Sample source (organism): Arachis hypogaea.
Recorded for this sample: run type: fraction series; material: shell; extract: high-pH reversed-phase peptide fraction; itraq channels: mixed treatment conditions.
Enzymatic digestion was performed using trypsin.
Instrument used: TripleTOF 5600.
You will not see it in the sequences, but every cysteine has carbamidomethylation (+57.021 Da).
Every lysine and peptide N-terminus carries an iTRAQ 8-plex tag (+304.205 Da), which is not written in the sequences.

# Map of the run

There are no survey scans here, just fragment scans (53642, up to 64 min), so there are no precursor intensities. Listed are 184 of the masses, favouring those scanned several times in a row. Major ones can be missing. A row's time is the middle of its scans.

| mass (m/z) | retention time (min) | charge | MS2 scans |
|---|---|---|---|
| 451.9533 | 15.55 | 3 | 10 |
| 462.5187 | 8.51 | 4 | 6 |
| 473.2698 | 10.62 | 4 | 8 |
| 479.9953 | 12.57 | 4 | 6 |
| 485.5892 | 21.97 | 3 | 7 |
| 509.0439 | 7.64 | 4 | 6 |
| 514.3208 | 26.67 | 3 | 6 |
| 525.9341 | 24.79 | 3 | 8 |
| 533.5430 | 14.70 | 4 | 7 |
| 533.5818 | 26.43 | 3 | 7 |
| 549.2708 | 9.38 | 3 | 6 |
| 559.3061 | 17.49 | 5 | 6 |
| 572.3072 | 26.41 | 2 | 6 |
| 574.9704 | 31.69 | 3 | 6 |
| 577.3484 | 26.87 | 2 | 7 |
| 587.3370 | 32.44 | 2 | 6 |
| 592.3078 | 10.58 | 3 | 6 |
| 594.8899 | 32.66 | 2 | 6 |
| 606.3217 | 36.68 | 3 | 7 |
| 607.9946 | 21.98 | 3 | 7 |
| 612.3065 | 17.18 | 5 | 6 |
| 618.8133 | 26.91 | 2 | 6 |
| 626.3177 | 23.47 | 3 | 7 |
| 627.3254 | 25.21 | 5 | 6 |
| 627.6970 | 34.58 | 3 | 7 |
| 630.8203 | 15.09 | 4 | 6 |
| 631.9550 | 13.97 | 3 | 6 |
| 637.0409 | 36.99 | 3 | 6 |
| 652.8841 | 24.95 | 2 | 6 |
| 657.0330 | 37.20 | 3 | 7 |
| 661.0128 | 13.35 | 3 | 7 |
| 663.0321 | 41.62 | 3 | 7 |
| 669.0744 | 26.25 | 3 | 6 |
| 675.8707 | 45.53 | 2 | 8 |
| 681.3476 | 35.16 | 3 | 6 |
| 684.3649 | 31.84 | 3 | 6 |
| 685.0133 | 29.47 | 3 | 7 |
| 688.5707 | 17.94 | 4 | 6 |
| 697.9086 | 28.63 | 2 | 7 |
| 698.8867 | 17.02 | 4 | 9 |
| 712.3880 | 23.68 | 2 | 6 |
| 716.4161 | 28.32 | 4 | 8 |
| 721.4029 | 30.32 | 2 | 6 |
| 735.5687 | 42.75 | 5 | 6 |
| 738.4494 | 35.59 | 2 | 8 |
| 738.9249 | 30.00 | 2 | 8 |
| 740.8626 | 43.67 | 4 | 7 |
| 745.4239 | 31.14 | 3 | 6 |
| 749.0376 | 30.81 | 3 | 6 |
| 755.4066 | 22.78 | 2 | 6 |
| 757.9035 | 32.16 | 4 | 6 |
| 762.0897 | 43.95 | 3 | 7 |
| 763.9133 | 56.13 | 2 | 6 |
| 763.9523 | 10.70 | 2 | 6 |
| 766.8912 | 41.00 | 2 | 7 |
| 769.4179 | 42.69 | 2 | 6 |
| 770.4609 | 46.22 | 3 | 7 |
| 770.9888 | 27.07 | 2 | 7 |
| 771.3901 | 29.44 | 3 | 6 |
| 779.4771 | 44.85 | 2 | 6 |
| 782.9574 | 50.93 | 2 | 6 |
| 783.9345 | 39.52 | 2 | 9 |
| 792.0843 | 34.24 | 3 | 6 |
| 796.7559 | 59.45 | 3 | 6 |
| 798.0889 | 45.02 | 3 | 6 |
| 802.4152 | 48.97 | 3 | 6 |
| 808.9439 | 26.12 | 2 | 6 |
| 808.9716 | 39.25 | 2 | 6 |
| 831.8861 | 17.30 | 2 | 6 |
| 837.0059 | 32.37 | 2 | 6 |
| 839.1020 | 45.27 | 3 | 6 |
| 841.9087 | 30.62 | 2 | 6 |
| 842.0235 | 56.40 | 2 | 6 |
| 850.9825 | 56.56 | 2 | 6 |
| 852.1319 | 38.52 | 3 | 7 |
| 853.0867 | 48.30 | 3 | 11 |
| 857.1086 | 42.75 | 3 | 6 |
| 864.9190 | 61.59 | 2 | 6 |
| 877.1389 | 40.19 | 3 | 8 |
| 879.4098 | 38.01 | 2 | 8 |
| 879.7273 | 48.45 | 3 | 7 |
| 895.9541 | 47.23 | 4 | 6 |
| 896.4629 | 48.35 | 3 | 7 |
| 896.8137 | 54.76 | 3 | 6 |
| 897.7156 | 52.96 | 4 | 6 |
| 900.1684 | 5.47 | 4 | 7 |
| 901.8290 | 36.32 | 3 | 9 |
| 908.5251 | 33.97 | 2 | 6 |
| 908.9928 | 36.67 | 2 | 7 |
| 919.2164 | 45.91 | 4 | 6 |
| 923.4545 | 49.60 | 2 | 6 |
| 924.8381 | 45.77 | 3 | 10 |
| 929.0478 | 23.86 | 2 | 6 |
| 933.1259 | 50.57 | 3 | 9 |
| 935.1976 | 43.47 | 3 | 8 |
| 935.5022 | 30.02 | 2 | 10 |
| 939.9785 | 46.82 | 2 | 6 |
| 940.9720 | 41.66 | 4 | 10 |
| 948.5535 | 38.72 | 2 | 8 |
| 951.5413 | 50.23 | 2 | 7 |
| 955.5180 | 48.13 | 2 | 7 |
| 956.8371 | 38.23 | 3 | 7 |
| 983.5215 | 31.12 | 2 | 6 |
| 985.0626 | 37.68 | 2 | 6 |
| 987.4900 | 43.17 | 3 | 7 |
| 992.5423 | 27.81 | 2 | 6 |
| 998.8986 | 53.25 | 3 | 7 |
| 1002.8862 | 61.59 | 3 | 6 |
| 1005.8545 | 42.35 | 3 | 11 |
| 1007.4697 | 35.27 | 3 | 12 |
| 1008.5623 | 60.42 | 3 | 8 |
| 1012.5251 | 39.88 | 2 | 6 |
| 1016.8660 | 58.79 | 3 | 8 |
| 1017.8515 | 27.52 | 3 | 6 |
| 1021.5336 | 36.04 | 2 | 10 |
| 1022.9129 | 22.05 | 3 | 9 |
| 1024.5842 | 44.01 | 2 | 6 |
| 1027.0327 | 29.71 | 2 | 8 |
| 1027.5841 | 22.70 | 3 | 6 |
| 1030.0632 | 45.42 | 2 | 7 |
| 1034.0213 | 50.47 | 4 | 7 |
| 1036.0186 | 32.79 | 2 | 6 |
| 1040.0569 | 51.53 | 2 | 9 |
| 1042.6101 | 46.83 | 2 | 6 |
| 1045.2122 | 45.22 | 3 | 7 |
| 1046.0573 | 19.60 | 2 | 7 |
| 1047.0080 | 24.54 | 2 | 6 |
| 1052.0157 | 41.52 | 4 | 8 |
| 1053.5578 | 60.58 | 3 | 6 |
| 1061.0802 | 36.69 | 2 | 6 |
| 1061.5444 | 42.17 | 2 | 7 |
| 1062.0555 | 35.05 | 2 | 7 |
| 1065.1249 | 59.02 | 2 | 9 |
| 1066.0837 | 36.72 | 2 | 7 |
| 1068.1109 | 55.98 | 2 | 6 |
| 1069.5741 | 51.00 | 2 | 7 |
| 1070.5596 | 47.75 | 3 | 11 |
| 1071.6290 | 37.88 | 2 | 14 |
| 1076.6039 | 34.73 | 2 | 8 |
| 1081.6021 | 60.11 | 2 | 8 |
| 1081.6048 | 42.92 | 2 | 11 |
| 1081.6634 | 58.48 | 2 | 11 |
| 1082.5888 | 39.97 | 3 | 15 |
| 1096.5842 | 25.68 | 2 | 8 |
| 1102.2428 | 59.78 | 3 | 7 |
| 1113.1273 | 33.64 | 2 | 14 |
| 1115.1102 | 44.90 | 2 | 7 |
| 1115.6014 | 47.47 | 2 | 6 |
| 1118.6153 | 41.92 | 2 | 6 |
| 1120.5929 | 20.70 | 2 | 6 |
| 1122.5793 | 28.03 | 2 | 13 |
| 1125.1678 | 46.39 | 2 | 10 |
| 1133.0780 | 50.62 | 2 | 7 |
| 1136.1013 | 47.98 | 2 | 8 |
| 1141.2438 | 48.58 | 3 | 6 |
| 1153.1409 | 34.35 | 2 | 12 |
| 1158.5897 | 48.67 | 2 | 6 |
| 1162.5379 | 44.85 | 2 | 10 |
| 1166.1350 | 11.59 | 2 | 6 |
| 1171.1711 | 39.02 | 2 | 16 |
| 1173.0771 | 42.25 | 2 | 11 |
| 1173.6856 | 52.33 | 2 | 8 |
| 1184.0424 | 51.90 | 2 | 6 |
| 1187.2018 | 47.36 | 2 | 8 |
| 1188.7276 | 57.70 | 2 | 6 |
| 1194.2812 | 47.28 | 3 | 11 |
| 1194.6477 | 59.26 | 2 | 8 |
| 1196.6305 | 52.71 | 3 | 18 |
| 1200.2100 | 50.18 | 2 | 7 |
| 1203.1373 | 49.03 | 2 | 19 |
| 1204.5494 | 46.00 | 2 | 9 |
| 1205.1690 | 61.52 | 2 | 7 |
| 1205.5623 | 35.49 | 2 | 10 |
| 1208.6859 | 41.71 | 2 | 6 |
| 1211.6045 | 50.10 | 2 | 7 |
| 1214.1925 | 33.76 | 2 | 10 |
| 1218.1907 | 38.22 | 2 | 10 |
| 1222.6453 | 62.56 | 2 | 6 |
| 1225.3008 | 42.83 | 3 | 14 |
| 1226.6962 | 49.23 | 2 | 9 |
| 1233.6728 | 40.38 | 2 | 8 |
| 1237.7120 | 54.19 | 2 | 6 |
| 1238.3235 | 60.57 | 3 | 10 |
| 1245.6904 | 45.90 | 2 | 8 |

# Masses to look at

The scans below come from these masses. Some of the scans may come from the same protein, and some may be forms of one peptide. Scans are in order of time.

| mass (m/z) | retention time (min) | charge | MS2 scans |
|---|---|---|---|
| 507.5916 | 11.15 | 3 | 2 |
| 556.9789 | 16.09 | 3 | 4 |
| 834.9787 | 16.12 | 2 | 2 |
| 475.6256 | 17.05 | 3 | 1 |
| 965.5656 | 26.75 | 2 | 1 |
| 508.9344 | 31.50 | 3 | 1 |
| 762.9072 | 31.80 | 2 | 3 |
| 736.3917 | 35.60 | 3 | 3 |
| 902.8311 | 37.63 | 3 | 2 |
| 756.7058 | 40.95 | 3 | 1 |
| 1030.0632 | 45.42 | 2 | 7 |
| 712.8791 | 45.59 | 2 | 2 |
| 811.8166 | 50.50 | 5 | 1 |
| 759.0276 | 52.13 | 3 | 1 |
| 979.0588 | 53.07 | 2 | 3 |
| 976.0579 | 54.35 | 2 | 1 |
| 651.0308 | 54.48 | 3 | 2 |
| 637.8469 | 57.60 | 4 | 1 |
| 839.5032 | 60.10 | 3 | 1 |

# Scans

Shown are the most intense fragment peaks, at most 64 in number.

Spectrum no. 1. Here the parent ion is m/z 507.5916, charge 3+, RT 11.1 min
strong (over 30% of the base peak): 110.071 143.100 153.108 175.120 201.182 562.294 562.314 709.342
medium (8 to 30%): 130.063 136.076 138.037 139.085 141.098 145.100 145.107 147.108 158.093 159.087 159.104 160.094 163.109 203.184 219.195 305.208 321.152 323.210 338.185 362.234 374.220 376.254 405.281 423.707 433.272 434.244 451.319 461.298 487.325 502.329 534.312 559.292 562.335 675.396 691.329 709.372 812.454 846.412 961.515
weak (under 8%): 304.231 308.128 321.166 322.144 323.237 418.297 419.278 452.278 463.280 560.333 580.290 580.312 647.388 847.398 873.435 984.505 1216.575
Labelled peaks:
ion	m/z
imm(H)	110.071
imm(Y)	136.076
y1-NH3	158.093
y1	175.120
y2-NH3	321.152
y2	338.185
b1	376.254
a2	405.281
y6++	423.707
b2	433.272
y3-NH3	434.244
a3	534.312
y4-H2O	562.294
b3	562.314
y4	580.312
b4	675.396
y5-H2O	691.329
y5	709.342
b5	812.454
y6	846.412
Proposed peptides:
1. AGELHEEIYR (0.99)
Protein: Protein TIC110 (Ahy_B07g087254, A0A444YBN6)

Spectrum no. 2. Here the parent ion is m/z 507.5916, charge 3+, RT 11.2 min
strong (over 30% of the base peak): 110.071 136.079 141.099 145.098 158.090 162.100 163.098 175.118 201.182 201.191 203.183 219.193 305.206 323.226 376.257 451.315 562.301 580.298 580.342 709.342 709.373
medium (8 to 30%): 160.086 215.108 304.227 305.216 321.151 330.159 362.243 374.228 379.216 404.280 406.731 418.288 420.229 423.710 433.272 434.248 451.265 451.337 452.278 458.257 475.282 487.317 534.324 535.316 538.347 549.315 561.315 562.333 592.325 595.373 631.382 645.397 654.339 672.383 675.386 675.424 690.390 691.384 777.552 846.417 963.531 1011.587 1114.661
The same precursor as scan 1 and at about the same time. Shared peaks include that scan's b1, b2, b4, y1, y5, y6 and y6++.
Labelled peaks:
ion	m/z
imm(H)	110.071
y1-NH3	158.090
y1	175.118
y2-NH3	321.151
b1	376.257
b5++	406.731
y6++	423.710
b2	433.272
y3-NH3	434.248
y3	451.265
a3	534.324
y4-H2O	562.301
y4	580.298
b8++	592.325
b4	675.386
y5	709.342
y6	846.417
Proposed peptides:
1. AGELHEEIYR (0.99)
Protein: Protein TIC110 (Ahy_B07g087254, A0A444YBN6)

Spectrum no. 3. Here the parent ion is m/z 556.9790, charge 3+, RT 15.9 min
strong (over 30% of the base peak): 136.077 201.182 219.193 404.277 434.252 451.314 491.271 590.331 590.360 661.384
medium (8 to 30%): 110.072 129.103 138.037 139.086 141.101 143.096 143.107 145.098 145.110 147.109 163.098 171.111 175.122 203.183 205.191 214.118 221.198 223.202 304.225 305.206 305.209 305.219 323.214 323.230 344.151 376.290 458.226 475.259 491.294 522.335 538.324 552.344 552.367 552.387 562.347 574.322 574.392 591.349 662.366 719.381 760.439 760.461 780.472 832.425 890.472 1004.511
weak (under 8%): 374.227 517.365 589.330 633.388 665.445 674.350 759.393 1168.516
Labelled peaks:
ion	m/z
tag ion	305.209
b1	434.252
y1	451.314
b2	491.271
y2	552.367
a3	562.347
b4	661.384
y3	665.445
b5	760.439
y4	780.472
b7	1004.511
Proposed peptides:
1. EGVAVEDLTK (0.99)
Protein: Stress-response A/B barrel domain-containing protein (Ahy_A08g039458, A0A444Y7G3)

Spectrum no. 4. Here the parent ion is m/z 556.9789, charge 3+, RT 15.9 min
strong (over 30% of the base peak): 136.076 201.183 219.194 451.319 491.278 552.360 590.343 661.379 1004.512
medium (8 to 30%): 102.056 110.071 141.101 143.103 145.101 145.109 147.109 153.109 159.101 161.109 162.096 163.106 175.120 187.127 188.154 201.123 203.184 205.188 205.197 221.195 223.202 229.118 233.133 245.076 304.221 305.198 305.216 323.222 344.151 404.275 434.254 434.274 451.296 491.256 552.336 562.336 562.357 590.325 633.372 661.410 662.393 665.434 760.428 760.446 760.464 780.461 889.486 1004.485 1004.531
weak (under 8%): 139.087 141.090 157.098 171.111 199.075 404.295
Same precursor as scan 3 and at about the same time. Shared peaks include scan 3's b1, b2, b4, b5, b7, y1, y2 and y4.
Labelled peaks:
ion	m/z
b1	434.254
y1	451.319
b2	491.278
y2	552.360
a3	562.357
b3	590.343
b4	661.379
b5	760.446
y4	780.461
b6	889.486
b7	1004.512
Proposed peptides:
1. EGVAVEDLTK (0.99)
Protein: Stress-response A/B barrel domain-containing protein (Ahy_A08g039458, A0A444Y7G3)

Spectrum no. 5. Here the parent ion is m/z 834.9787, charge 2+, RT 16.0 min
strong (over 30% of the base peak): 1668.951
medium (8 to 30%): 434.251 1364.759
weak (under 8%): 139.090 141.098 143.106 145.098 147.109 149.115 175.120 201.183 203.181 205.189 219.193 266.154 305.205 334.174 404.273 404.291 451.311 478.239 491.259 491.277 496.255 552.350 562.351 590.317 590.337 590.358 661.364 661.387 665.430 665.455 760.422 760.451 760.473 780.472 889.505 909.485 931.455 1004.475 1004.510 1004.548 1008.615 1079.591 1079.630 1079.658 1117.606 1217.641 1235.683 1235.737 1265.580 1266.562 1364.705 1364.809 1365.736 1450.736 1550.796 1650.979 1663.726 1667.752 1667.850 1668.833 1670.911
Same neutral mass as scan 3, in a different charge state and at about the same time. Shared peaks include that scan's b1, b2, b4, b5, b7, y1, y3 and y4.
Labelled peaks:
ion	m/z
b1	434.251
y1	451.311
b2	491.277
a3	562.351
b3	590.337
b4	661.387
y3	665.455
b5	760.451
y4	780.472
b6	889.505
b7	1004.510
y7	1079.630
b8	1117.606
y9	1235.737
Proposed peptides:
1. EGVAVEDLTK (0.99)
Protein: Stress-response A/B barrel domain-containing protein (Ahy_A08g039458, A0A444Y7G3)

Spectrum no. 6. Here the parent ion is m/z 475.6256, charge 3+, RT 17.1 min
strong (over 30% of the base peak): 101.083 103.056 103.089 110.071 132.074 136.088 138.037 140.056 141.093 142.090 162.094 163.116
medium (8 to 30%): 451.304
Labelled peaks: no ion series assigned
Proposed peptides:
1. APVAAPPQGLTV (0.60)
Protein: RuBisCO large subunit-binding protein subunit alpha (Ahy_A03g016918, A0A445E4X3), if the peptide is right

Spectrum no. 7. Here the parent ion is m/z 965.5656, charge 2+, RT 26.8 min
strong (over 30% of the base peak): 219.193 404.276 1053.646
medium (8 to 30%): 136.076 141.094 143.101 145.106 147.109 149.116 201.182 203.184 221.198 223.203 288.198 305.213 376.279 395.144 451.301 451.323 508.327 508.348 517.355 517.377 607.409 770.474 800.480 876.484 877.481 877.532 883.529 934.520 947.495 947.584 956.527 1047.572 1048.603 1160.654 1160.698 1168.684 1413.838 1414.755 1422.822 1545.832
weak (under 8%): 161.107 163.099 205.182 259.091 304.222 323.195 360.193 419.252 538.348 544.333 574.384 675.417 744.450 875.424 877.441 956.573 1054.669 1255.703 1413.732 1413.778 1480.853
Labelled peaks:
ion	m/z
imm(Y)	136.076
tag ion	305.213
b1	404.276
y1	451.323
y2	508.348
b2	517.355
b3	574.384
y3	607.409
b5-H2O	744.450
y4	770.474
b6	877.481
b7	934.520
parent-H2O++	956.573
y7	1053.646
b9	1160.698
y8	1168.684
y9	1255.703
y11	1413.778
b11	1422.822
Proposed peptides:
1. VIGTSN[+0.9840]GIIYVGK (0.99)
Protein: U3 small nucleolar RNA-associated protein 15 C-terminal domain-containing protein (Ahy_A02g005123, A0A445E629)

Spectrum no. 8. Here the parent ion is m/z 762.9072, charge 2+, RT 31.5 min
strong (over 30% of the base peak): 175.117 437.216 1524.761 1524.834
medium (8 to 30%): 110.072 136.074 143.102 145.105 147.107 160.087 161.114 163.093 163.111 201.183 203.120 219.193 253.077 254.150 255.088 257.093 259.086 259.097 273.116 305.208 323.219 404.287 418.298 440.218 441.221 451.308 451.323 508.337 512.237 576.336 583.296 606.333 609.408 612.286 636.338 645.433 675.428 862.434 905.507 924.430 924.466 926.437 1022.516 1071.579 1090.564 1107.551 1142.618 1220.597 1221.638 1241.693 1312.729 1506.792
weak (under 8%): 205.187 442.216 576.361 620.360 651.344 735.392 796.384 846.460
Labelled peaks:
ion	m/z
y1	175.117
b1	418.298
y5	606.333
b3	620.360
b8	1090.564
y10	1107.551
parent	1524.834
Proposed peptides:
1. LSDEVAGNLFR (0.90)
Protein: Protein TIC110 (Ahy_B07g087254, A0A444YBN6)

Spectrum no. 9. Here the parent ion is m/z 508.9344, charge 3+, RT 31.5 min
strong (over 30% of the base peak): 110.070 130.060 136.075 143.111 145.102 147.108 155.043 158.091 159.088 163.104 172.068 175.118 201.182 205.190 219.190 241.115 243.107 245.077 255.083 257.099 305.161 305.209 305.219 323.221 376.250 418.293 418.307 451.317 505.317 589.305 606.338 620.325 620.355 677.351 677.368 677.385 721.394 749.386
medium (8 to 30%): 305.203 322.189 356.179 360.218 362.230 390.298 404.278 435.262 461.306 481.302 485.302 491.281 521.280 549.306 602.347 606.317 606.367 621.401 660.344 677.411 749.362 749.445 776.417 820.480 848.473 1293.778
Same neutral mass as scan 8, in a different charge state and at about the same time. The peaks in common include scan 8's b1, b3, y1 and y5.
Labelled peaks:
ion	m/z
y1-NH3	158.091
y1	175.118
internal AGN	243.107
y2-NH3	305.161
tag ion	305.209
y2	322.189
a1	390.298
b1	418.293
y3	435.262
b2	505.317
y4	549.306
y5-NH3	589.305
b3-H2O	602.347
y5	606.338
b3	620.355
y6-NH3	660.344
y6	677.368
a4	721.394
b4	749.386
b5	848.473
Proposed peptides:
1. LSDEVAGNLFR (0.99)
Protein: Protein TIC110 (Ahy_B07g087254, A0A444YBN6)

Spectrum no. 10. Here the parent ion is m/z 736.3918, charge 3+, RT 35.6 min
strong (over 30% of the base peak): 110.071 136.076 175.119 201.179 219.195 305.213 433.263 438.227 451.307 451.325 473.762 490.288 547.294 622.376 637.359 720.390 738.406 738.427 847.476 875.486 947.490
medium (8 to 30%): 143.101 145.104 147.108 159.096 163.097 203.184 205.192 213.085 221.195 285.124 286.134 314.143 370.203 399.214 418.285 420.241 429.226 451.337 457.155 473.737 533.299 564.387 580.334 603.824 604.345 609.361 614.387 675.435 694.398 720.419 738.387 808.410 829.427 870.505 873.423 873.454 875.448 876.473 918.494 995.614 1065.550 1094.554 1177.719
Labelled peaks:
ion	m/z
imm(H)	110.071
tag ion	305.213
b5-H2O++	429.226
b1	433.263
y1	451.325
b6++	473.762
b2	490.288
b7++	547.294
b8++	603.824
a3	609.361
y3	622.376
b3	637.359
b4-H2O	720.390
b4	738.406
y5	870.505
Proposed peptides:
1. QGFTHAFLMTFGNK (0.65)
2. QGFTHAFLMTFNGK (0.30)
The evidence is split between these peptides.
Protein: Stress-response A/B barrel domain-containing protein (Ahy_A08g039458, A0A444Y7G3), if the peptide is right

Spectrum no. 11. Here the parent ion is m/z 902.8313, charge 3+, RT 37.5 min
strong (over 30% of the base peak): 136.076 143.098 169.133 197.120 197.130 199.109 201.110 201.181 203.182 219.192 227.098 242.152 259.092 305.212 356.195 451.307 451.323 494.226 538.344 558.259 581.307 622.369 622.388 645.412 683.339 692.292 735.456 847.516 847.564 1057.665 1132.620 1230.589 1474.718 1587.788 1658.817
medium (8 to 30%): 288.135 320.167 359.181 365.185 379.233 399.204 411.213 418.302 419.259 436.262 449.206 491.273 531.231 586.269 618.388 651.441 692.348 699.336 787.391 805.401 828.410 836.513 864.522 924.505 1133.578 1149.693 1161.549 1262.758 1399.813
Labelled peaks:
ion	m/z
tag ion	305.212
b4-H2O++	356.195
y1	451.323
b8++	581.307
y4	622.388
y5	735.456
y6	836.513
b9-H2O	1230.589
b11	1474.718
b12	1587.788
b13	1658.817
Proposed peptides:
1. EASHVEGFSPELALVTIGGGK (0.90)
Protein: proline--tRNA ligase (Ahy_A07g032442, A0A445C6W4)

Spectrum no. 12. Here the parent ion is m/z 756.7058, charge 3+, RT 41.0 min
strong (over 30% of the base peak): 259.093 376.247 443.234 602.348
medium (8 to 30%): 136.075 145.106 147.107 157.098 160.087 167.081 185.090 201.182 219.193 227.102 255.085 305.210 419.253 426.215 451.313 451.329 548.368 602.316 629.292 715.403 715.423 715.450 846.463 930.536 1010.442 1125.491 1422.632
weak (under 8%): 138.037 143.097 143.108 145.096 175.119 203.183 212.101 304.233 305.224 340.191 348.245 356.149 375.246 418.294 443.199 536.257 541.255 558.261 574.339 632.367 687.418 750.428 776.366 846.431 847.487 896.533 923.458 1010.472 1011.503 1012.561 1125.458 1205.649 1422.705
Labelled peaks:
ion	m/z
tag ion	305.210
b1	376.247
y4	443.234
y5	558.261
a3	574.339
b3	602.348
y6	629.292
b4	715.423
y7	776.366
b5	846.463
y9	1010.472
y10	1125.491
Proposed peptides:
1. APEIMPSIN[+0.9840]SFFADPNRG (0.95)
Protein: NADH-ubiquinone reductase complex 1 MLRQ subunit (Ahy_A05g022368, A0A445D0J2)

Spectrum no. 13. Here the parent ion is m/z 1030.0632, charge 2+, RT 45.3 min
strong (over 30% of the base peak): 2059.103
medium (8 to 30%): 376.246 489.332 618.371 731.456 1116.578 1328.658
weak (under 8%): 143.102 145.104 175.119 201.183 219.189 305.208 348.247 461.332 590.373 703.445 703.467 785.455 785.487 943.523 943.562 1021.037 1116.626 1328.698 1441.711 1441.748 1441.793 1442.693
Labelled peaks:
ion	m/z
y1	175.119
a1	348.247
b1	376.246
a2	461.332
b2	489.332
a3	590.373
b3	618.371
a4	703.467
b4	731.456
y8	785.455
b6	943.523
parent-H2O++	1021.037
y11	1116.578
y13	1328.658
b11-H2O	1441.711
y14	1441.748
b11-NH3	1442.693
parent	2059.103
Proposed peptides:
1. AIELPDAMENAGAALIR (0.90)
Protein: RuBisCO large subunit-binding protein subunit alpha (Ahy_A03g016918, A0A445E4X3)

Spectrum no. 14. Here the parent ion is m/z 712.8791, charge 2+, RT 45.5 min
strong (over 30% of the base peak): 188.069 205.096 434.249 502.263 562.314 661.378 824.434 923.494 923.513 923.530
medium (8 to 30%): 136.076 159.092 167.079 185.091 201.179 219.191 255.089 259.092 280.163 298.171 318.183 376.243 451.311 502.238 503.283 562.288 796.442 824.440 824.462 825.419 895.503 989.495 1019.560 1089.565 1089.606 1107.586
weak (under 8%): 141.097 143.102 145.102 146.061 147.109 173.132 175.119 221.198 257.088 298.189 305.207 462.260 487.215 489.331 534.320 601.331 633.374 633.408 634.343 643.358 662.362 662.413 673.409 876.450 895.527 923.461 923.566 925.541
Labelled peaks:
ion	m/z
imm(Y)	136.076
imm(W)	159.092
y1	205.096
y2	318.183
b1	434.249
y4	502.263
a2	534.320
b2	562.314
y5	601.331
a3	633.374
b3-H2O	643.358
b3	661.378
a4	796.442
b4	824.440
b5	923.513
b7-H2O	1089.565
b7	1107.586
Proposed peptides:
1. EQVYVPSLW (0.99)
Protein: Carbohydrate kinase PfkB domain-containing protein (Ahy_A06g027138, A0A445CMS0)

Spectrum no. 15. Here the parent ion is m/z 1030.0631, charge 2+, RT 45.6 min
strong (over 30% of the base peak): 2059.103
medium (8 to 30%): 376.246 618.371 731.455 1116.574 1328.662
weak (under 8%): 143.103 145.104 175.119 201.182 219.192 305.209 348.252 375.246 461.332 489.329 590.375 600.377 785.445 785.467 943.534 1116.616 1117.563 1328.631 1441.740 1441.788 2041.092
The same precursor as scan 13 and at about the same time. The peaks in common include that scan's b3, b4, b6, y1, y8, y11, y13 and y14.
Labelled peaks:
ion	m/z
y1	175.119
tag ion	305.209
a1	348.252
b1	376.246
a2	461.332
b2	489.329
a3	590.375
y6	600.377
b3	618.371
b4	731.455
y8	785.467
b6	943.534
y11	1116.574
y13	1328.662
y14	1441.740
parent	2059.103
Proposed peptides:
1. AIELPDAMENAGAALIR (0.99)
Protein: RuBisCO large subunit-binding protein subunit alpha (Ahy_A03g016918, A0A445E4X3)

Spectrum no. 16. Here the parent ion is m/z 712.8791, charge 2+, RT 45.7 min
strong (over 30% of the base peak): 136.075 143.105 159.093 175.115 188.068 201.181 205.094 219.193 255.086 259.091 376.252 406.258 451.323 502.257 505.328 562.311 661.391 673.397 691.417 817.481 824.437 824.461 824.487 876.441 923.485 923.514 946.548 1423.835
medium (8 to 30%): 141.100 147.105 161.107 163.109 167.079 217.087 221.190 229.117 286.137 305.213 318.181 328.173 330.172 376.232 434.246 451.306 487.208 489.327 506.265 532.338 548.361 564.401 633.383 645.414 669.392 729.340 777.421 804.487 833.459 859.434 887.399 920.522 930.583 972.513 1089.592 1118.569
The same precursor as scan 14 and at about the same time. Recurring here: that scan's b1, b2, b3, b4, b5, y1, y2 and y4.
Labelled peaks:
ion	m/z
imm(Y)	136.075
imm(W)	159.093
y1	205.094
tag ion	305.213
y2	318.181
a1	406.258
b1	434.246
y4	502.257
b2	562.311
a3	633.383
b3	661.391
b4	824.437
b5	923.514
b7-H2O	1089.592
Proposed peptides:
1. EQVYVPSLW (0.99)
Protein: Carbohydrate kinase PfkB domain-containing protein (Ahy_A06g027138, A0A445CMS0)

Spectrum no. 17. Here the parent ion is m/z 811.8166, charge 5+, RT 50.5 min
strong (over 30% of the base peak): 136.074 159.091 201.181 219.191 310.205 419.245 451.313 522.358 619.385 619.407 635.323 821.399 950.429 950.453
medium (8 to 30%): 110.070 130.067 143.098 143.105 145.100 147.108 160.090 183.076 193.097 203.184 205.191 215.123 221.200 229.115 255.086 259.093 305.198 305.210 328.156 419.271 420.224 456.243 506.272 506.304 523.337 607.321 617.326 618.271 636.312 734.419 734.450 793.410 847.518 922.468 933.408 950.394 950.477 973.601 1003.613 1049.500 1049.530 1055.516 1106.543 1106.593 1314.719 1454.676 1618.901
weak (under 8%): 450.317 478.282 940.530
Labelled peaks:
ion	m/z
imm(Y)	136.074
imm(W)	159.091
tag ion	305.210
y3++	310.205
y1	451.313
internal ENLV	456.243
y2	522.358
b3-H2O	617.326
y3	619.407
b3	635.323
y4	734.450
a4	793.410
b4	821.399
y5	847.518
b5-NH3	933.408
b5	950.453
y7	1003.613
b6	1049.530
b7	1106.543
b10	1454.676
Proposed peptides:
1. NSEWEVGYNAMTDKYENLVEAGVIDPAK (0.90)
Protein: RuBisCO large subunit-binding protein subunit alpha (Ahy_A03g016918, A0A445E4X3)

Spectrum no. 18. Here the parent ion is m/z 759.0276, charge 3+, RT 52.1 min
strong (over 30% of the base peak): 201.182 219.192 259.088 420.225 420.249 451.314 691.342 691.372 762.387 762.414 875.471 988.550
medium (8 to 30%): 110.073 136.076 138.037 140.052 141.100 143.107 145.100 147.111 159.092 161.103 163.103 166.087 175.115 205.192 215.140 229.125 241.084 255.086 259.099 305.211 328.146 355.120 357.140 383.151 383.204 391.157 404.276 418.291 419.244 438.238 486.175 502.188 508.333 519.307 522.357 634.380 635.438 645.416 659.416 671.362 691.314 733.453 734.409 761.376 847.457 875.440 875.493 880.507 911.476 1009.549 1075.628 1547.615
Labelled peaks:
ion	m/z
y1	166.087
tag ion	305.211
b2	519.307
b4	691.342
b5	762.387
b6	875.471
b7	988.550
Proposed peptides:
1. DVGDALLNSTAEEEN[+0.9840]FVF (0.35)
2. DVGDALLNSTAEEENFVF selected as M+1 (0.25)
3. DVGDALLN[+0.9840]STAEEENFVF (0.20)
Protein: Protein TIC110 (Ahy_B07g087254, A0A444YBN6), if the peptide is right

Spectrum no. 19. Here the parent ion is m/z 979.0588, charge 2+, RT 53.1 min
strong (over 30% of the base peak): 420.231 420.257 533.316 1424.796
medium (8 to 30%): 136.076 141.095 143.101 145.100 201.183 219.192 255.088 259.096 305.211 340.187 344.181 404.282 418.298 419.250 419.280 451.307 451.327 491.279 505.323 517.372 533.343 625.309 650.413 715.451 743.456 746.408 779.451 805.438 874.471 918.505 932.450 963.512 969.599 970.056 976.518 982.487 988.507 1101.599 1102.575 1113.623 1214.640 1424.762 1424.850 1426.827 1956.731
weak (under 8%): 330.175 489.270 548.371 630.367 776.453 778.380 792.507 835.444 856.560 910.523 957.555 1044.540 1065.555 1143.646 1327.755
Labelled peaks:
ion	m/z
tag ion	305.211
b1	420.231
y4	489.270
a2	505.323
b2	533.316
b3	630.367
b4	743.456
y6	746.408
b5	856.560
parent-H2O++	970.056
y8	988.507
y9	1101.599
y10	1214.640
y11	1327.755
y12	1424.796
Proposed peptides:
1. DLPLLINQWANVTR (0.99)
Protein: proline--tRNA ligase (Ahy_A07g032442, A0A445C6W4)

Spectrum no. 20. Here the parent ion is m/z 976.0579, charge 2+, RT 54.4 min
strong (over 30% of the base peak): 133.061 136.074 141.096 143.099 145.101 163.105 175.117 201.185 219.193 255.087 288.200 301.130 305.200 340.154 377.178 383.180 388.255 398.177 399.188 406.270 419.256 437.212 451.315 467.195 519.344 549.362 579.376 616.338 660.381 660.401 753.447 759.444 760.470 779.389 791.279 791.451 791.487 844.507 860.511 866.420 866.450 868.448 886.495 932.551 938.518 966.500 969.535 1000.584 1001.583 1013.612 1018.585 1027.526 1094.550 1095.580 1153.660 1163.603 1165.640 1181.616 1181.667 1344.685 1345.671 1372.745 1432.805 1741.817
Labelled peaks:
ion	m/z
y1	451.315
b2	519.344
y2	579.376
b4	753.447
y4	791.451
y5	938.518
b6	1013.612
y7-NH3	1181.667
b9	1372.745
y9	1432.805
Proposed peptides:
1. TIFSFIFPDQK (0.99)
Protein: Mitochondrial outer membrane protein porin (Ahy_A05g025777, A0A445D9G4)
Looks chimeric with: NLQVTASYPDGQSYQVSYNVDLR (3+), giving y1 175.117, y2 288.200, y5 616.338, b3 660.401, b5 860.511, b7 1018.585

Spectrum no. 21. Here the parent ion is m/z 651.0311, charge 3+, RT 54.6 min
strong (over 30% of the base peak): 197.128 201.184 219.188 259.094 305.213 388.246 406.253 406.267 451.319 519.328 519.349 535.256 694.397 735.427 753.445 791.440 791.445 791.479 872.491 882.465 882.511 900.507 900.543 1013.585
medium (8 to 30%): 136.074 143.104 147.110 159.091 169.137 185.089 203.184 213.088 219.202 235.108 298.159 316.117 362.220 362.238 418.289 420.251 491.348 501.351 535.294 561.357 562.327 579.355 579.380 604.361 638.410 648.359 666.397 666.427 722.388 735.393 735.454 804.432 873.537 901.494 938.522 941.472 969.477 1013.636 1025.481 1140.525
Same neutral mass as scan 20, at another charge and at about the same time. Shared peaks include scan 20's b2, b4, y1, y2, y4 and y5.
Labelled peaks:
ion	m/z
tag ion	305.213
b1	406.267
y1	451.319
a2	491.348
b2	519.349
y2	579.380
a3	638.410
y3	694.397
b4-H2O	735.427
b4	753.445
y4	791.445
b5-H2O	882.511
b5	900.507
y5	938.522
b6	1013.585
Proposed peptides:
1. TIFSFIFPDQK (0.99)
Protein: Mitochondrial outer membrane protein porin (Ahy_A05g025777, A0A445D9G4)

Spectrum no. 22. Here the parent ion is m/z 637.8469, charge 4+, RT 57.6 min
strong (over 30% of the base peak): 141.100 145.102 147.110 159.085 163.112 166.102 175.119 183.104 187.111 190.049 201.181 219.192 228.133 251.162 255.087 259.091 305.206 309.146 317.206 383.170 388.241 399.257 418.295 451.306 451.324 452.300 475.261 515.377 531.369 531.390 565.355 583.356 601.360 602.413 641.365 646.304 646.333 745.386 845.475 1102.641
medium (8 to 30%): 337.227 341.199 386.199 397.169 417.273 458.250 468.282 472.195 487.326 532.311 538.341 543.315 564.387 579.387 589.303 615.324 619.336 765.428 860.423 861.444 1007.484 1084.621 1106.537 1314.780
Labelled peaks:
ion	m/z
y1	175.119
b1	418.295
y5	475.261
b2	531.390
y7	589.303
b3	602.413
y8	646.333
y9	745.386
y10	860.423
y11	1007.484
b9-H2O	1084.621
b9	1102.641
y12	1106.537
b11	1314.780
Proposed peptides:
1. LLAAGDLSGLVQVFDVGGGSAAAR (0.99)
Protein: U3 small nucleolar RNA-associated protein 15 C-terminal domain-containing protein (Ahy_A02g005123, A0A445E629)

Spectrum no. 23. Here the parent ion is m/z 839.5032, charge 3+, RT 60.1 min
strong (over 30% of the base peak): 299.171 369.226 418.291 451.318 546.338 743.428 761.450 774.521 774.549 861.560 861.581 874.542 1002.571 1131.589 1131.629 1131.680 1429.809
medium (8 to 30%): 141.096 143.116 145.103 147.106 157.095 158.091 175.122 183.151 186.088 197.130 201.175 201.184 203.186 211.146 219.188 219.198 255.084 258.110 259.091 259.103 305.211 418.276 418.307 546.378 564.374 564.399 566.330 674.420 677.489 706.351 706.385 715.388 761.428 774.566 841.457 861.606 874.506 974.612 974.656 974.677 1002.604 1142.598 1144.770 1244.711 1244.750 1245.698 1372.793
Labelled peaks:
ion	m/z
internal IQG	299.171
b1	418.291
y1	451.318
y8-NH3++	564.374
y2	564.399
b3	674.420
y3	677.489
b4-H2O	743.428
b4	761.450
y4	774.549
y5	861.581
b5	874.542
y6	974.656
b6	1002.604
b7	1131.629
y8	1144.770
b8	1244.711
b9	1372.793
b10	1429.809
Proposed peptides:
1. IQQSLQEIQGIISPLLK (0.99)
Protein: U3 small nucleolar RNA-associated protein 15 C-terminal domain-containing protein (Ahy_A02g005123, A0A445E629)

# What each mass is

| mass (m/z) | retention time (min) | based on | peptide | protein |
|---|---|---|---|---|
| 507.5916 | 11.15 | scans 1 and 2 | AGELHEEIYR | Protein TIC110 (A0A444YBN6) |
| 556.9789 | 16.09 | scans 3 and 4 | EGVAVEDLTK | Stress-response A/B barrel domain-containing protein (A0A444Y7G3) |
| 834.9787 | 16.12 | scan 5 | EGVAVEDLTK | Stress-response A/B barrel domain-containing protein (A0A444Y7G3) |
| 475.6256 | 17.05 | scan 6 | APVAAPPQGLTV (uncertain) | RuBisCO large subunit-binding protein subunit alpha (A0A445E4X3), if the peptide is right |
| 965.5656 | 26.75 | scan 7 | VIGTSN[+0.9840]GIIYVGK | U3 small nucleolar RNA-associated protein 15 C-terminal domain-containing protein (A0A445E629) |
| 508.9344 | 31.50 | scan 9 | LSDEVAGNLFR | Protein TIC110 (A0A444YBN6) |
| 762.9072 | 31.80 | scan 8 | LSDEVAGNLFR | Protein TIC110 (A0A444YBN6) |
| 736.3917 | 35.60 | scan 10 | QGFTHAFLMTFGNK (uncertain) | Stress-response A/B barrel domain-containing protein (A0A444Y7G3), if the peptide is right |
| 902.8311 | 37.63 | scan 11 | EASHVEGFSPELALVTIGGGK | proline--tRNA ligase (A0A445C6W4) |
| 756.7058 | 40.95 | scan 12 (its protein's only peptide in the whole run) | APEIMPSIN[+0.9840]SFFADPNRG | NADH-ubiquinone reductase complex 1 MLRQ subunit (A0A445D0J2) (rests on one peptide) |
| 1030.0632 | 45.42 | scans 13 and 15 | AIELPDAMENAGAALIR | RuBisCO large subunit-binding protein subunit alpha (A0A445E4X3) |
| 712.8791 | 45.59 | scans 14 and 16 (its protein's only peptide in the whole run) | EQVYVPSLW | Carbohydrate kinase PfkB domain-containing protein (A0A445CMS0) (rests on one peptide) |
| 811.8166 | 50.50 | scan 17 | NSEWEVGYNAMTDKYENLVEAGVIDPAK | RuBisCO large subunit-binding protein subunit alpha (A0A445E4X3) |
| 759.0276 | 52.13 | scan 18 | DVGDALLNSTAEEEN[+0.9840]FVF (only a guess) | Protein TIC110 (A0A444YBN6), if the peptide is right |
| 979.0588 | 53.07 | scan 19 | DLPLLINQWANVTR | proline--tRNA ligase (A0A445C6W4) |
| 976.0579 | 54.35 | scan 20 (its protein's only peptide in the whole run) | TIFSFIFPDQK | Mitochondrial outer membrane protein porin (A0A445D9G4) (rests on one peptide) |
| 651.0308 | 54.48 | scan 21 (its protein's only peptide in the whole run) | TIFSFIFPDQK | Mitochondrial outer membrane protein porin (A0A445D9G4) (rests on one peptide) |
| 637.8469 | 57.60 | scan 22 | LLAAGDLSGLVQVFDVGGGSAAAR | U3 small nucleolar RNA-associated protein 15 C-terminal domain-containing protein (A0A445E629) |
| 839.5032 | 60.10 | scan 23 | IQQSLQEIQGIISPLLK | U3 small nucleolar RNA-associated protein 15 C-terminal domain-containing protein (A0A445E629) |

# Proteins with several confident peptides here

- Scans 1, 2, 8 and 9: 2 peptides of Protein TIC110 (Ahy_B07g087254, A0A444YBN6). These scans cover residues 321-331 and 564-573 of its 1067 residues. Scan 18 may belong here too.
- Scans 7, 22 and 23: 3 peptides of U3 small nucleolar RNA-associated protein 15 C-terminal domain-containing protein (Ahy_A02g005123, A0A445E629). These scans cover residues 105-128, 334-346 and 520-536 of its 541 residues.
- Scans 11 and 19: 2 peptides of proline--tRNA ligase (Ahy_A07g032442, A0A445C6W4). These scans cover residues 143-163 and 192-205 of its 547 residues.
- Scans 13, 15 and 17: 2 peptides of RuBisCO large subunit-binding protein subunit alpha (Ahy_A03g016918, A0A445E4X3). These scans cover residues 175-191 and 589-616 of its 658 residues. Scan 6 may belong here too.